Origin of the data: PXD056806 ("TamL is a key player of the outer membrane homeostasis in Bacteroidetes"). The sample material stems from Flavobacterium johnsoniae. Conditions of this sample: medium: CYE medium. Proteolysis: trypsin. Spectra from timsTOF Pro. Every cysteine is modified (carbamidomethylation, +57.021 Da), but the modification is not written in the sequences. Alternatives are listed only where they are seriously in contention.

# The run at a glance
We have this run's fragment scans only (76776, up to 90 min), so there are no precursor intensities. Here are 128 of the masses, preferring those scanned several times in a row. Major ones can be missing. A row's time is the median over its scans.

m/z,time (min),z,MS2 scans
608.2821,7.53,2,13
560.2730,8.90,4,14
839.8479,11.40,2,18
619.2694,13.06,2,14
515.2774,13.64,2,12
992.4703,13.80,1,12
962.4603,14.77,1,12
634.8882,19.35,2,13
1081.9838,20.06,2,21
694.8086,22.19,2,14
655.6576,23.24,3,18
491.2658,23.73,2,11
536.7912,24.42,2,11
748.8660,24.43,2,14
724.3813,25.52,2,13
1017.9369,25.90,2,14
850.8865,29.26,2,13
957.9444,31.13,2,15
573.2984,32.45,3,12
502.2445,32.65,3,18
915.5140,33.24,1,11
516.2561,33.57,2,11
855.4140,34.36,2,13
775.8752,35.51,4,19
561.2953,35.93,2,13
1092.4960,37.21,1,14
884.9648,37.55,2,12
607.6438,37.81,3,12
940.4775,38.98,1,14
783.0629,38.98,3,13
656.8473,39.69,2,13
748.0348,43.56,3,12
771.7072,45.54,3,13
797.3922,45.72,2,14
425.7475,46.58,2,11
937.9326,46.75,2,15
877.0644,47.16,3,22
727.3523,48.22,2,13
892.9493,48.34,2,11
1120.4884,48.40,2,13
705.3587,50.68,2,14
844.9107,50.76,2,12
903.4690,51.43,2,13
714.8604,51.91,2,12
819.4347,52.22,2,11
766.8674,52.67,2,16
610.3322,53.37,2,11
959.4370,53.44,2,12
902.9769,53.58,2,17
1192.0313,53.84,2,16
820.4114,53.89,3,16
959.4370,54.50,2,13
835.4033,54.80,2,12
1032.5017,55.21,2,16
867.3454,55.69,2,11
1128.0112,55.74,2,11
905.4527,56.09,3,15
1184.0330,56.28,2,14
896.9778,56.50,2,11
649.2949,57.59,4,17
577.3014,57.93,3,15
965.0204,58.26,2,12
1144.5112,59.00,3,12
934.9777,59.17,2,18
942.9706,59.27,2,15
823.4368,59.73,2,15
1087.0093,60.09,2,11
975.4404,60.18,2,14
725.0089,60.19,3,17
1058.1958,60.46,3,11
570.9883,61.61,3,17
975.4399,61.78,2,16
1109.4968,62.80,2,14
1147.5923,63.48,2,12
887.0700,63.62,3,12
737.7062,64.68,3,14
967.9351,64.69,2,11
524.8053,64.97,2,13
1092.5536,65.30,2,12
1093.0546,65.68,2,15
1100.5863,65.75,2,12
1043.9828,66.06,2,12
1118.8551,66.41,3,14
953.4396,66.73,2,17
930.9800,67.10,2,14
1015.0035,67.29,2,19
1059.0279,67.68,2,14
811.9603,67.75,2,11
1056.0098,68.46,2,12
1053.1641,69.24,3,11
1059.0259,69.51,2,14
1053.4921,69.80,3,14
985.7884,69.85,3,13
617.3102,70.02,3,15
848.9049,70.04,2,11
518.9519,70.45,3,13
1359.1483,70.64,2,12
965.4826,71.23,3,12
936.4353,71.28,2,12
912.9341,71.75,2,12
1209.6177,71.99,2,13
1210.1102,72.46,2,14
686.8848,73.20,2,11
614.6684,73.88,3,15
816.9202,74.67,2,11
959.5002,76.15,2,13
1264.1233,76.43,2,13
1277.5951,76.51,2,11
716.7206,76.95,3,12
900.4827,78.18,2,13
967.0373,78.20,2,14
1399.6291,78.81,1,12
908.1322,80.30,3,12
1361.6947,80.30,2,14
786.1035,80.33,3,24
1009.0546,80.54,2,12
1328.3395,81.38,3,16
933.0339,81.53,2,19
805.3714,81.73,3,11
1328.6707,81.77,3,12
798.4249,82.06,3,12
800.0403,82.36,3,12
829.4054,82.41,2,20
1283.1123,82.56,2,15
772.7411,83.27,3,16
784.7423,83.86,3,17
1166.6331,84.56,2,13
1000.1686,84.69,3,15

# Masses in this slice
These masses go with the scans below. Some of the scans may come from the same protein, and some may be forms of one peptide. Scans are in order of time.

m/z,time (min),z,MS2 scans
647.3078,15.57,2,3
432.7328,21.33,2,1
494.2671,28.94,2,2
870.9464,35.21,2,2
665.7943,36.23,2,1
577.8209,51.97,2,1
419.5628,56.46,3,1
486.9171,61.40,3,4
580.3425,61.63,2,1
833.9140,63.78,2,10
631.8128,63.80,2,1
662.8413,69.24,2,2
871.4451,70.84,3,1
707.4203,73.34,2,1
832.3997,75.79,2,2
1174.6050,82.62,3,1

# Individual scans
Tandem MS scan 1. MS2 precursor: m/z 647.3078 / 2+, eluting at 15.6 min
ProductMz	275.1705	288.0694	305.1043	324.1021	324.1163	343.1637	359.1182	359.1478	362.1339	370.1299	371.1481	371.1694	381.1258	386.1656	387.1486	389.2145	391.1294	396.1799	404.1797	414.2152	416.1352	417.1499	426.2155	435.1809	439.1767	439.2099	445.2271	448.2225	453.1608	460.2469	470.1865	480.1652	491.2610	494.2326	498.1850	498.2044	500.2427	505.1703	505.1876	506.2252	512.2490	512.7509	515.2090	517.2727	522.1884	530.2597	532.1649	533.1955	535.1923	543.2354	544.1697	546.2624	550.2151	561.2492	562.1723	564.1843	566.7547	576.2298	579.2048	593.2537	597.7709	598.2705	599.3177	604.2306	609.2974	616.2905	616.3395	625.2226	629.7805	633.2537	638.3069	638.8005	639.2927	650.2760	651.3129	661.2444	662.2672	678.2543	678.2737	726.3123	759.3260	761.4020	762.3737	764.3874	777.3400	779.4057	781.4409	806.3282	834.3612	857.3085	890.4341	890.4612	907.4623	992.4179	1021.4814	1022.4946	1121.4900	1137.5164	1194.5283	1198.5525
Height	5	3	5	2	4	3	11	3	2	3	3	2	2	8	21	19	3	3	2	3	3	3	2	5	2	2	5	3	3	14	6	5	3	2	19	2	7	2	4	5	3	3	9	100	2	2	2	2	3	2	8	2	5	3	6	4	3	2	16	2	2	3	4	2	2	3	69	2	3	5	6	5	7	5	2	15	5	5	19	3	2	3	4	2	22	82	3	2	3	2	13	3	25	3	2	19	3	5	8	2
Best match: VGDDQYVGANAGK (99%)
From: TonB-dependent receptor (Fjoh_0423, A5FMW0)
Labelled peaks: 517.2727 y6; 779.4057 y8; 616.3395 y7; 907.4623 y9; 777.3400 b7; 387.1486 b4; 389.2145 y4; 498.1850 b5-NH3; 678.2737 b6; 1022.4946 y10; 661.2444 b6-NH3; 460.2469 y5; 890.4341 y9-NH3; 359.1182 DDQ internal; 515.2090 b5; 1194.5283 y12; 500.2427 y6-NH3; 638.3069 parent-H2O^2; 650.2760 a6; 275.1705 y3; 1137.5164 y11; 638.8005 parent-NH3^2; 506.2252 DQYV internal; 762.3737 y8-NH3; 599.3177 y7-NH3; 834.3612 b8; 598.2705 y12^2 13C; 597.7709 y12^2; 759.3260 b7-H2O

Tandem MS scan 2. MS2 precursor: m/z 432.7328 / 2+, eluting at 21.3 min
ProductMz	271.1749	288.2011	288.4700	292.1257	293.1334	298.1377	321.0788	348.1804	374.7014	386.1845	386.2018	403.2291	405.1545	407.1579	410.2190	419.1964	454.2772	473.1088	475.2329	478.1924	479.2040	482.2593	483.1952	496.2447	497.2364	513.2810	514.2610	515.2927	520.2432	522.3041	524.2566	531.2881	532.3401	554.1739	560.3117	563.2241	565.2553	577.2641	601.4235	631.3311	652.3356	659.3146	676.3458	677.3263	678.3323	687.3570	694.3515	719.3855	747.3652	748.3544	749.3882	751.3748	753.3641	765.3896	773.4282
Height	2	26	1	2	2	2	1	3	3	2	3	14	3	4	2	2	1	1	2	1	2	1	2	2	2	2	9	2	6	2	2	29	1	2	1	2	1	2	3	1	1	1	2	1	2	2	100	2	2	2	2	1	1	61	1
Best match: VAYQDLR (99%)
From: Outer membrane insertion C-terminal signal (SAMN05444388_101865, A0A1M5HI02)
Labelled peaks: 694.3515 y5; 765.3896 y6; 531.2881 y4; 288.2011 y2; 403.2291 y3; 514.2610 y4-NH3; 520.2432 YQDL internal; 407.1579 YQD internal; 386.2018 y3-NH3; 271.1749 y2-NH3; 513.2810 y4-H2O; 748.3544 y6-NH3; 577.2641 b5; 676.3458 y5-H2O; 478.1924 AYQD internal; 677.3263 y5-NH3

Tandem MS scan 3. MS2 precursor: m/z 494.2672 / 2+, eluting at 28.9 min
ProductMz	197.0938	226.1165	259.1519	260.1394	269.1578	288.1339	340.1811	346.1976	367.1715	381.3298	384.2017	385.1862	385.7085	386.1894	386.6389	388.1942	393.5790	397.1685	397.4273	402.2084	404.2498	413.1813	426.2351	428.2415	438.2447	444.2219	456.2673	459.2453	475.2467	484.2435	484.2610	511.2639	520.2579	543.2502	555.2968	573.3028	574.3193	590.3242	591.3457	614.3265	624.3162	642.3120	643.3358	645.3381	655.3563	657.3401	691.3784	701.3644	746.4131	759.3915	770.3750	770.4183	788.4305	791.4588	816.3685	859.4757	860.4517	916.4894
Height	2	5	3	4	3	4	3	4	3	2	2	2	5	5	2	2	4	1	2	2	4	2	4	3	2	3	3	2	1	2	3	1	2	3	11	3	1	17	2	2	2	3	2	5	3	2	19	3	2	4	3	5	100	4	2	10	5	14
Best match: AGAPTWVASK (99%)
From: TonB-dependent receptor (Fjoh_0423, A5FMW0)
Labelled peaks: 788.4305 y7; 691.3784 y6; 590.3242 y5; 916.4894 y9; 555.2968 PTWVA internal; 859.4757 y8; 385.7085 y7-H2O^2; 770.4183 y7-H2O; 226.1165 GAP internal; 260.1394 TW-CO internal; 288.1339 TW internal; 346.1976 y6^2; 404.2498 y4; 444.2219 WVAS internal; 573.3028 y5-NH3; 385.1862 PTW internal

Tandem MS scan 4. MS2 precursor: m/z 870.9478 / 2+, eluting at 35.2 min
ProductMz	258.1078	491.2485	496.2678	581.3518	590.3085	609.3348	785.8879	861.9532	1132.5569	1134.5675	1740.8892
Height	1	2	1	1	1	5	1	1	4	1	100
Best match: GLTSHISAGVNNVTNEK (90%)
From: TonB-dependent receptor (Fjoh_0423, A5FMW0)
Labelled peaks: 1740.8892 parent; 609.3348 b6; 1132.5569 y11; 491.2485 y4; 861.9532 parent-H2O^2; 1134.5675 b12-NH3; 785.8879 y15^2; 590.3085 y5

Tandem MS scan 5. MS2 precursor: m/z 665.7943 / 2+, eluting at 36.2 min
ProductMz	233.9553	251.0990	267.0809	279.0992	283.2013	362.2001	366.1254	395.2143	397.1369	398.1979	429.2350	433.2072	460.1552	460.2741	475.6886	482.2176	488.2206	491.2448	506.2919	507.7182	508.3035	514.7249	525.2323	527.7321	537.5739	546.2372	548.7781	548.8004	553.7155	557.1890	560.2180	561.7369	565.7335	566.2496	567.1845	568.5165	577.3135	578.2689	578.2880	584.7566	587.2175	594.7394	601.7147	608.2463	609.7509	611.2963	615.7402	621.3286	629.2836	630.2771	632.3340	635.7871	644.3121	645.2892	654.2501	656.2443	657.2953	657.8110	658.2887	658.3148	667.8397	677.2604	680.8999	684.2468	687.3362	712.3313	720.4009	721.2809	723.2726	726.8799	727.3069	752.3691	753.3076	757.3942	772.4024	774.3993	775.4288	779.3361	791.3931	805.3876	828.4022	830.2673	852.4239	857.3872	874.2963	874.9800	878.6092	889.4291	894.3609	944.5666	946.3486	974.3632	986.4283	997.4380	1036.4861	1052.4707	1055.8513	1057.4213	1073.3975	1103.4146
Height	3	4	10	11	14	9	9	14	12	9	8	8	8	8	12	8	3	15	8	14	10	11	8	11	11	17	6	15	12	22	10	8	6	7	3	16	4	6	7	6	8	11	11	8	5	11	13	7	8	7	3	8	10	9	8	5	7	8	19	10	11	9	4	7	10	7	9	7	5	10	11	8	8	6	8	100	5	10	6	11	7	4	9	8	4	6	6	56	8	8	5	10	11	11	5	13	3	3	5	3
Best match: N(deam)YYDPVSETNK (98%)
From: Outer membrane insertion C-terminal signal (SAMN05444388_101865, A0A1M5HI02)
Labelled peaks: 774.3993 y7; 889.4291 y8; 557.1890 b4; 491.2448 y4; 1052.4707 y9; 279.0992 b2; 362.2001 y3; 654.2501 b5; 753.3076 b6; 578.2689 y5; 251.0990 a2

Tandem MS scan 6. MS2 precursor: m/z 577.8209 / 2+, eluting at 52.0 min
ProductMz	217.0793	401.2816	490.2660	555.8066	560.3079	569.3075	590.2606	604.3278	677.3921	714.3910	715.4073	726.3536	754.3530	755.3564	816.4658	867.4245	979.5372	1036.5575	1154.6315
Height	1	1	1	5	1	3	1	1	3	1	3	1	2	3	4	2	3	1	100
Best match: TGYRFEILR (90%)
From: TonB-dependent receptor (Fjoh_0423, A5FMW0)
Labelled peaks: 1154.6315 parent; 816.4658 y6-NH3; 979.5372 y7-NH3; 569.3075 parent-NH3^2; 677.3921 y5; 754.3530 b6; 867.4245 b7; 726.3536 a6; 490.2660 y7-NH3^2; 1036.5575 y8-NH3; 401.2816 y3

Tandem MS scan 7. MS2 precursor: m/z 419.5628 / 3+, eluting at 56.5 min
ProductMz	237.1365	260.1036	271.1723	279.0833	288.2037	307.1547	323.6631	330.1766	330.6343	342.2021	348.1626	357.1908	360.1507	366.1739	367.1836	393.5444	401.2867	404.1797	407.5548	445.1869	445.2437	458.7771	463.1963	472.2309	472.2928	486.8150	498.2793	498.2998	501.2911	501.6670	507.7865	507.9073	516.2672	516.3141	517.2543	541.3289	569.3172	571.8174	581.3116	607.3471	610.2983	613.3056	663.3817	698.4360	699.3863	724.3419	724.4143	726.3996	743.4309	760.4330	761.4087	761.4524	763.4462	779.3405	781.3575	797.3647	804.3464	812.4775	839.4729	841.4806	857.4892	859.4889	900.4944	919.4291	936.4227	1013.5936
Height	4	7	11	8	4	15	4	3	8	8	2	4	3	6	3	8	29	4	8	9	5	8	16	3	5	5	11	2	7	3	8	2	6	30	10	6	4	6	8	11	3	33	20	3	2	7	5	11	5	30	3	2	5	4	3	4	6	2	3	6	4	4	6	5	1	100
Best match: NEPRPFDILR (99%)
From: TonB-dependent receptor (Fjoh_0423, A5FMW0)
Labelled peaks: 1013.5936 y8; 613.3056 PRPFD internal; 516.3141 y4; 760.4330 y6; 401.2867 y3; 663.3817 y5; 271.1723 y2-NH3; 498.2793 PRPF internal; 458.7771 y7^2; 342.2021 DIL internal; 724.3419 b6-NH3; 571.8174 y9^2; 288.2037 y2; 498.2998 y4-H2O

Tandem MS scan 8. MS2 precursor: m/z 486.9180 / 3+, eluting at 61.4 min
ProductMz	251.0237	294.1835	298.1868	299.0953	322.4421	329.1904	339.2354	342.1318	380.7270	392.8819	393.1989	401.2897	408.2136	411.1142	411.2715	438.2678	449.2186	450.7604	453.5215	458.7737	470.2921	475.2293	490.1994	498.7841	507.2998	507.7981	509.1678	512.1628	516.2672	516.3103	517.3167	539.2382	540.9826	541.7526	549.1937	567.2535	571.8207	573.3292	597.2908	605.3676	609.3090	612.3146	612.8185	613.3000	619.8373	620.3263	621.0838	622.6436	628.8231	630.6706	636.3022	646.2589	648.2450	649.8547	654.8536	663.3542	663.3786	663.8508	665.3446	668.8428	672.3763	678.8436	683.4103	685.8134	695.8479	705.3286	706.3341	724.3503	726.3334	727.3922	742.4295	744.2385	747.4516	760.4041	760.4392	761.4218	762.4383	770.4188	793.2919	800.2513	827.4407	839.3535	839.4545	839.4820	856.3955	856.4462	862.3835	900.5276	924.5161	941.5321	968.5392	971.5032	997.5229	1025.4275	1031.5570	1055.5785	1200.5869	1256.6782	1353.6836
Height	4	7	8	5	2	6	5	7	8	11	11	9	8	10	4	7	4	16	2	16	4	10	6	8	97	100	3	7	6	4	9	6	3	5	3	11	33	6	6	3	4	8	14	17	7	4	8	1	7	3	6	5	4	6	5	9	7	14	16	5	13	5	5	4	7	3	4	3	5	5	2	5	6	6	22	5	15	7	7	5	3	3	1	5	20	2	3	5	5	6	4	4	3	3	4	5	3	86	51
Relative to scan 7, the neutral mass is about 202.07 Da heavier. Recurring here: that scan's y3, y4, y5, y6, y7^2 and y9^2.
Best match: DSNEPRPFDILR (99%)
From: TonB-dependent receptor (Fjoh_0423, A5FMW0)
Labelled peaks: 507.7981 y8^2 13C; 507.2998 y8^2; 1256.6782 y10; 571.8207 y9^2; 760.4392 y6; 458.7737 y7^2; 663.8508 y11-NH3^2; 401.2897 y3; 663.3542 y11-H2O^2; 498.7841 y8-NH3^2; 380.7270 y6^2; 619.8373 y10-H2O^2; 663.3786 y5; 299.0953 b3-H2O; 516.3103 y4; 620.3263 y10-NH3^2; 742.4295 y6-H2O

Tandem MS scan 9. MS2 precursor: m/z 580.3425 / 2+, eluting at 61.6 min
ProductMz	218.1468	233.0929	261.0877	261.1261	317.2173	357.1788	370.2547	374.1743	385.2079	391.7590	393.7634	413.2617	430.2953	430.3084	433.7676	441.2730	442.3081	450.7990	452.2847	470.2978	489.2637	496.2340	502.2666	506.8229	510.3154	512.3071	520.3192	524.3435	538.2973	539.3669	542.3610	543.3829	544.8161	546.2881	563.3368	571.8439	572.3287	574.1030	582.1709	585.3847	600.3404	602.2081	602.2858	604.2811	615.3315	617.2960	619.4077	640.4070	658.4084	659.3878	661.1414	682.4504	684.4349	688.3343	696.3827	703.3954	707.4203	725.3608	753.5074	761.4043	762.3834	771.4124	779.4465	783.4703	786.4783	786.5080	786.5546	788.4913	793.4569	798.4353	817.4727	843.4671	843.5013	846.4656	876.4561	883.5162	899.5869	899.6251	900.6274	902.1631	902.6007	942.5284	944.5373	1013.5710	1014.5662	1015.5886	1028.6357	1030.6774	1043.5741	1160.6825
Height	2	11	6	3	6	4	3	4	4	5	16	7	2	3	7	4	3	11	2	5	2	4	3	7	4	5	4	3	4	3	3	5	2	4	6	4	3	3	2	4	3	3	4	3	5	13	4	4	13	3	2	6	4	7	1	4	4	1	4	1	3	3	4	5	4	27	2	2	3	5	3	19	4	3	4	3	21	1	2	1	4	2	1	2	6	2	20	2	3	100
Best match: MEIKDLLVAK (99%)
From: TonB-dependent receptor (Fjoh_0423, A5FMW0)
Labelled peaks: 786.5080 y7; 899.5869 y8; 1028.6357 y9; 843.4671 b7; 393.7634 y7^2; 617.2960 b5; 658.4084 y6; 233.0929 a2; 317.2173 y3; 261.0877 b2; 543.3829 y5; 470.2978 IKDL internal; 357.1788 b6-NH3^2; 374.1743 b3; 441.2730 DLLV internal; 640.4070 y6-H2O; 430.3084 y4; 502.2666 b4; 218.1468 y2; 942.5284 b8; 1013.5710 b9

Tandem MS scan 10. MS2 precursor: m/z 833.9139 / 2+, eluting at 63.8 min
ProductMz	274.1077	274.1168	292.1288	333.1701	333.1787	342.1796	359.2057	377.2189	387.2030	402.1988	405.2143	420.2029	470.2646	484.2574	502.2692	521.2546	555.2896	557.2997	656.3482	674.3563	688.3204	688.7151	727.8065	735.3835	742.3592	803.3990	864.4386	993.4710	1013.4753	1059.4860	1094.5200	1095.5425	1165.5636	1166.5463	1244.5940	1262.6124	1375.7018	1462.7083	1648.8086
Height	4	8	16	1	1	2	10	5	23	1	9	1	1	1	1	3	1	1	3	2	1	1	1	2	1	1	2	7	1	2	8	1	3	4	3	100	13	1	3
Best match: GFSLPATEETLTSEGK (99%)
From: TonB-dependent receptor (Fjoh_0423, A5FMW0)
Labelled peaks: 1262.6124 y12; 387.2030 b4-H2O; 292.1288 b3; 1375.7018 y13; 405.2143 b4; 274.1168 b3-H2O; 1094.5200 y10; 993.4710 y9; 377.2189 a4; 521.2546 y5; 1244.5940 y12-H2O; 656.3482 b7-H2O; 1165.5636 y11; 864.4386 y8; 735.3835 y7; 674.3563 b7; 1462.7083 y14; 484.2574 b5-H2O; 502.2692 b5; 402.1988 y4-H2O; 555.2896 b6-H2O; 803.3990 b8; 420.2029 y4; 333.1787 y3

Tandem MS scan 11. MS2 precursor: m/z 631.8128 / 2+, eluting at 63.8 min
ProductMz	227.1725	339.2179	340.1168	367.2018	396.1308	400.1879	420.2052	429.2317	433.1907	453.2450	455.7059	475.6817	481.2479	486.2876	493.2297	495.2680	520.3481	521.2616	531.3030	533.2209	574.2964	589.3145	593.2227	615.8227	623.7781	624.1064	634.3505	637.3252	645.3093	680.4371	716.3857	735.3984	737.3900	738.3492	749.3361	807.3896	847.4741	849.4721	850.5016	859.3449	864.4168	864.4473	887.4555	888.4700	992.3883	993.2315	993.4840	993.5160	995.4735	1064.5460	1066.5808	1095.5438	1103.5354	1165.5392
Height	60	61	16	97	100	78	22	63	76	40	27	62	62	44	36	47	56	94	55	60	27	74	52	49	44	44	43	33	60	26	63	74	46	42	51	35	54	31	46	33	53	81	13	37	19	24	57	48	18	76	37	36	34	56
Compared with scan 10, this peptide measures about 404.20 Da lighter. Shared peaks include scan 10's y4, y5, y7, y9 and y11.
Best match: PATEETLTSEGK (90%)
From: TonB-dependent receptor (Fjoh_0423, A5FMW0)
Labelled peaks: 521.2616 y5; 735.3984 y7; 993.4840 y9; 1165.5392 y11; 864.4168 y8; 634.3505 y6; 420.2052 y4

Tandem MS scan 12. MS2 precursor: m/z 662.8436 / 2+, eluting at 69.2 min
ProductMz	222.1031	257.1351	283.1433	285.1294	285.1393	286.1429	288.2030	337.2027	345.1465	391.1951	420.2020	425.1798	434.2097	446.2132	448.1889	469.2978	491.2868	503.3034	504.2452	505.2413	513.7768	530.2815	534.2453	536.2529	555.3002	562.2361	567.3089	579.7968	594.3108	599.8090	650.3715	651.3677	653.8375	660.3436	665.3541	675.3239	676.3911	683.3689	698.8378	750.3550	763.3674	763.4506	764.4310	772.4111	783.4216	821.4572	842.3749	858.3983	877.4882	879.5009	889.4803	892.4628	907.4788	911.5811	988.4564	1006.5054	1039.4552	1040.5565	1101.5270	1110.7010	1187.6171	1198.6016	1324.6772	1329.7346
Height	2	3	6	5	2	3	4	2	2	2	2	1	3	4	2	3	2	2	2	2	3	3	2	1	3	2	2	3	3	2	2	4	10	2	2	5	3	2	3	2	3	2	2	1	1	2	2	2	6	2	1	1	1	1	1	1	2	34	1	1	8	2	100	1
Best match: HFYNIFSQLR (99%)
From: TonB-dependent receptor (Fjoh_0423, A5FMW0)
Labelled peaks: 1324.6772 parent; 1040.5565 y8; 653.8375 parent-H2O^2; 1187.6171 y9; 877.4882 y7; 675.3239 b5; 288.2030 y2; 446.2132 b7-H2O^2; 257.1351 a2; 594.3108 y9^2; 534.2453 a4; 391.1951 YNI internal; 562.2361 b4; 285.1393 b2; 503.3034 y4; 650.3715 y5; 420.2020 a3; 763.4506 y6; 425.1798 FYN internal

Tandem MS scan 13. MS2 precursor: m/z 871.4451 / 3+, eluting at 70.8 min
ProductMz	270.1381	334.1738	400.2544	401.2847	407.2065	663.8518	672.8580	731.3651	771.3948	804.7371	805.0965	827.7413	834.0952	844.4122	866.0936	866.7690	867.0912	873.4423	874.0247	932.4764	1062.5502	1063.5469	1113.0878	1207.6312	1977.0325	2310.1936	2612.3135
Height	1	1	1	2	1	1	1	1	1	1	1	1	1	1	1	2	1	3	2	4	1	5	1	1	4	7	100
Best match: NSTSVFINYKDSNEPRPFDILR (60%); else something else (40%)
From: TonB-dependent receptor (Fjoh_0423, A5FMW0), if the peptide is right
Labelled peaks: 2612.3135 parent; 2310.1936 y19; 932.4764 y15^2; 1977.0325 y16; 401.2847 y3; 663.8518 y11-NH3^2; 1062.5502 y17^2; 731.3651 b7-H2O

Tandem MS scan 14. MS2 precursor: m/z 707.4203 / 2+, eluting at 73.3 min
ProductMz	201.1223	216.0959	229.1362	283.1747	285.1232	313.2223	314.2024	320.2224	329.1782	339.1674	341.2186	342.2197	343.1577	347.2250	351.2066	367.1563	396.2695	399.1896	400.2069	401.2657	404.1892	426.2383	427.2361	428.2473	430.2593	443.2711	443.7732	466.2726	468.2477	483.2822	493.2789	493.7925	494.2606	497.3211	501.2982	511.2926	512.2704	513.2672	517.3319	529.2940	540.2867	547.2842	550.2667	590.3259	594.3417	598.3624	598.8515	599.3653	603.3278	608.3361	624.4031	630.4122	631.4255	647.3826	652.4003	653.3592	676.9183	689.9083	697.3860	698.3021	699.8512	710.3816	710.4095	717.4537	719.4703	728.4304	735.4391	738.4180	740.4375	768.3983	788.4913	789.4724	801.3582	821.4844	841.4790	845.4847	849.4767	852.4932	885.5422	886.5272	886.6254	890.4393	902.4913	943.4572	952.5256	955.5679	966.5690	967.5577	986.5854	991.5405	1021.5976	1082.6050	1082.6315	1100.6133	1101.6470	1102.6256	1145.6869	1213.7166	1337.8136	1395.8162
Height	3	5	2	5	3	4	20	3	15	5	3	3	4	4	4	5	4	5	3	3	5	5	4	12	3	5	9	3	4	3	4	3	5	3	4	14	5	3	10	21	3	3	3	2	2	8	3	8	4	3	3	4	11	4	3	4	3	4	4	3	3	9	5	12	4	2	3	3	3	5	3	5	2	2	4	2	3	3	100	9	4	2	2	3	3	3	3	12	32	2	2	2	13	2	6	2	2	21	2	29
Best match: SLLNTPASIGILSK (99%)
From: TonB-dependent receptor (Fjoh_0423, A5FMW0)
Labelled peaks: 885.5422 y9; 986.5854 y10; 529.2940 b5; 1213.7166 y12; 314.2024 b3; 329.1782 LNT internal; 511.2926 b5-H2O; 1082.6315 y11-H2O; 717.4537 y7; 428.2473 b4; 517.3319 y5; 598.3624 y12-H2O^2; 512.2704 b5-NH3; 216.0959 NT internal; 443.2711 y9^2; 697.3860 b7; 347.2250 y3; 501.2982 a5; 630.4122 y6; 493.7925 y10^2; 788.4913 y8; 598.8515 y12-NH3^2; 201.1223 b2; 608.3361 b6-H2O; 341.2186 LLN internal; 1100.6133 y11

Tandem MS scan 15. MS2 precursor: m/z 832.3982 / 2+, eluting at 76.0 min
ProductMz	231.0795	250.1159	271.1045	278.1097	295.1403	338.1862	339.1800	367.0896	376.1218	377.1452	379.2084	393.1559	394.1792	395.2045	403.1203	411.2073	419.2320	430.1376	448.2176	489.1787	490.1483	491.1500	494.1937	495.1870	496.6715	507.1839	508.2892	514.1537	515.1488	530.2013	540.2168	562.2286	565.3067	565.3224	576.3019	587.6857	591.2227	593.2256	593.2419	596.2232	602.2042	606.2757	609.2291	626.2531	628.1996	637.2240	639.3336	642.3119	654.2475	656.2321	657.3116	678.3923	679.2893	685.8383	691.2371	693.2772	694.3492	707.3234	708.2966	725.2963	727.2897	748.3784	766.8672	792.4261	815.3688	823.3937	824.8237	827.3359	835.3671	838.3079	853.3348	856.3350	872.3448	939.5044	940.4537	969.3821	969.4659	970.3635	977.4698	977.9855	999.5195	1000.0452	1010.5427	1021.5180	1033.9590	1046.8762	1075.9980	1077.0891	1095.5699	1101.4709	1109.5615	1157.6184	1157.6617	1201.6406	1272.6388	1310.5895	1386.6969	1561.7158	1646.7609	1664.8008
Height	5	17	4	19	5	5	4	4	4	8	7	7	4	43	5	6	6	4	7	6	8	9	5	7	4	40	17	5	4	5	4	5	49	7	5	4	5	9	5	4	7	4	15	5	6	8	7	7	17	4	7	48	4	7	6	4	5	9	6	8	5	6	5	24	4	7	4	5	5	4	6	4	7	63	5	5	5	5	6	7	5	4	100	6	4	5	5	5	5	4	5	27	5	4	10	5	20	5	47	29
Best match: NYNDFAFNLGLGYR (99%)
From: Outer membrane insertion C-terminal signal (SAMN05444388_101865, A0A1M5HI02)
Labelled peaks: 1010.5427 y9; 939.5044 y8; 565.3067 y5; 678.3923 y6; 395.2045 y3; 507.1839 b4; 1157.6184 y10; 792.4261 y7; 1386.6969 y12; 278.1097 b2; 654.2475 b5; 508.2892 y4; 250.1159 a2; 1272.6388 y11; 725.2963 b6; 637.2240 b5-NH3; 377.1452 NDF internal; 490.1483 b4-NH3; 823.3937 parent-H2O^2; 872.3448 b7; 489.1787 b4-H2O; 626.2531 a5; 338.1862 y2; 969.3821 b8-NH3; 766.8672 y13-NH3^2

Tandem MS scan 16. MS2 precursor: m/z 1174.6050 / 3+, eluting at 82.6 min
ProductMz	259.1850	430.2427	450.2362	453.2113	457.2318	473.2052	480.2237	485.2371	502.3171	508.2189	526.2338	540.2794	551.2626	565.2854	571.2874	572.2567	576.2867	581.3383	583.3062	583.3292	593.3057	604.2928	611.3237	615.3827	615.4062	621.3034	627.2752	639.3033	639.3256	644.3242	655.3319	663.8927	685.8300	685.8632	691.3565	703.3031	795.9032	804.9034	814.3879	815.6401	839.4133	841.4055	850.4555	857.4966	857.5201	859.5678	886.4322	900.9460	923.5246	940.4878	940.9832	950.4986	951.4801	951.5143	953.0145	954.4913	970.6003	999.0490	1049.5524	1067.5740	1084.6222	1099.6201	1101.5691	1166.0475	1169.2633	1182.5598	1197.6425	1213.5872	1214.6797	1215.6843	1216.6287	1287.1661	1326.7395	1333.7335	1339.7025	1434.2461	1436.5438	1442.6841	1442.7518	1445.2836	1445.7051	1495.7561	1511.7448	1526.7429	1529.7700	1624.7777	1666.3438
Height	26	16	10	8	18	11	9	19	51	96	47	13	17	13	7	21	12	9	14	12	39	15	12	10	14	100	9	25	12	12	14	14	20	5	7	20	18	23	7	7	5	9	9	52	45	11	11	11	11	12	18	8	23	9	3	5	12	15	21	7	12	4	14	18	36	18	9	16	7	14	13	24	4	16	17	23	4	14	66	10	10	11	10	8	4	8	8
Best match: AFYGSIPLTSGNSETVIDDIDLENLNQIEIIK (90%)
From: TonB-dependent receptor (Fjoh_0423, A5FMW0)
Labelled peaks: 621.3034 b6-H2O; 508.2189 b5-H2O; 502.3171 y4; 526.2338 b5; 857.5201 y7; 639.3033 b6; 1049.5524 y18^2; 485.2371 NQIE internal; 940.9832 y16-NH3^2; 457.2318 IDDI internal; 999.0490 y17^2; 663.8927 y11^2; 615.4062 y5; 940.4878 y16-H2O^2; 970.6003 y8; 1084.6222 y9; 1624.7777 b16; 950.4986 b9; 1326.7395 y11

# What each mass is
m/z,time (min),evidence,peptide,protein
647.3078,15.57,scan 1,VGDDQYVGANAGK,TonB-dependent receptor (A5FMW0)
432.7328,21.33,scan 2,VAYQDLR,Outer membrane insertion C-terminal signal (A0A1M5HI02)
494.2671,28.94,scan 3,AGAPTWVASK,TonB-dependent receptor (A5FMW0)
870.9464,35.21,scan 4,GLTSHISAGVNNVTNEK,TonB-dependent receptor (A5FMW0)
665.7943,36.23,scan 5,N(deam)YYDPVSETNK,Outer membrane insertion C-terminal signal (A0A1M5HI02)
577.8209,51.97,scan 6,TGYRFEILR,TonB-dependent receptor (A5FMW0)
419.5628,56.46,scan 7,NEPRPFDILR,TonB-dependent receptor (A5FMW0)
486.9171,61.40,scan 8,DSNEPRPFDILR,TonB-dependent receptor (A5FMW0)
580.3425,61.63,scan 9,MEIKDLLVAK,TonB-dependent receptor (A5FMW0)
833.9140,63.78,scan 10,GFSLPATEETLTSEGK,TonB-dependent receptor (A5FMW0)
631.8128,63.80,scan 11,PATEETLTSEGK,TonB-dependent receptor (A5FMW0)
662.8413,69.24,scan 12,HFYNIFSQLR,TonB-dependent receptor (A5FMW0)
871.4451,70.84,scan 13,NSTSVFINYKDSNEPRPFDILR (uncertain),"TonB-dependent receptor (A5FMW0), if the peptide is right"
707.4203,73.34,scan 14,SLLNTPASIGILSK,TonB-dependent receptor (A5FMW0)
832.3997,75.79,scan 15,NYNDFAFNLGLGYR,Outer membrane insertion C-terminal signal (A0A1M5HI02)
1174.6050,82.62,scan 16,AFYGSIPLTSGNSETVIDDIDLENLNQIEIIK,TonB-dependent receptor (A5FMW0)

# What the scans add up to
- Scans 1, 3, 4, 6, 7, 8, 9, 10, 11, 12, 14 and 16: 12 peptides of TonB-dependent receptor (Fjoh_0423, A5FMW0). These scans cover residues 50-63, 114-145, 266-275, 309-320, 387-396, 458-473, 508-517, 519-531 and 633-658 of its 696 residues. Scan 13 may belong here too.
- Scans 2, 5 and 15: 3 peptides of Outer membrane insertion C-terminal signal (SAMN05444388_101865, A0A1M5HI02). These scans cover residues 82-99 and 138-151 of its 205 residues.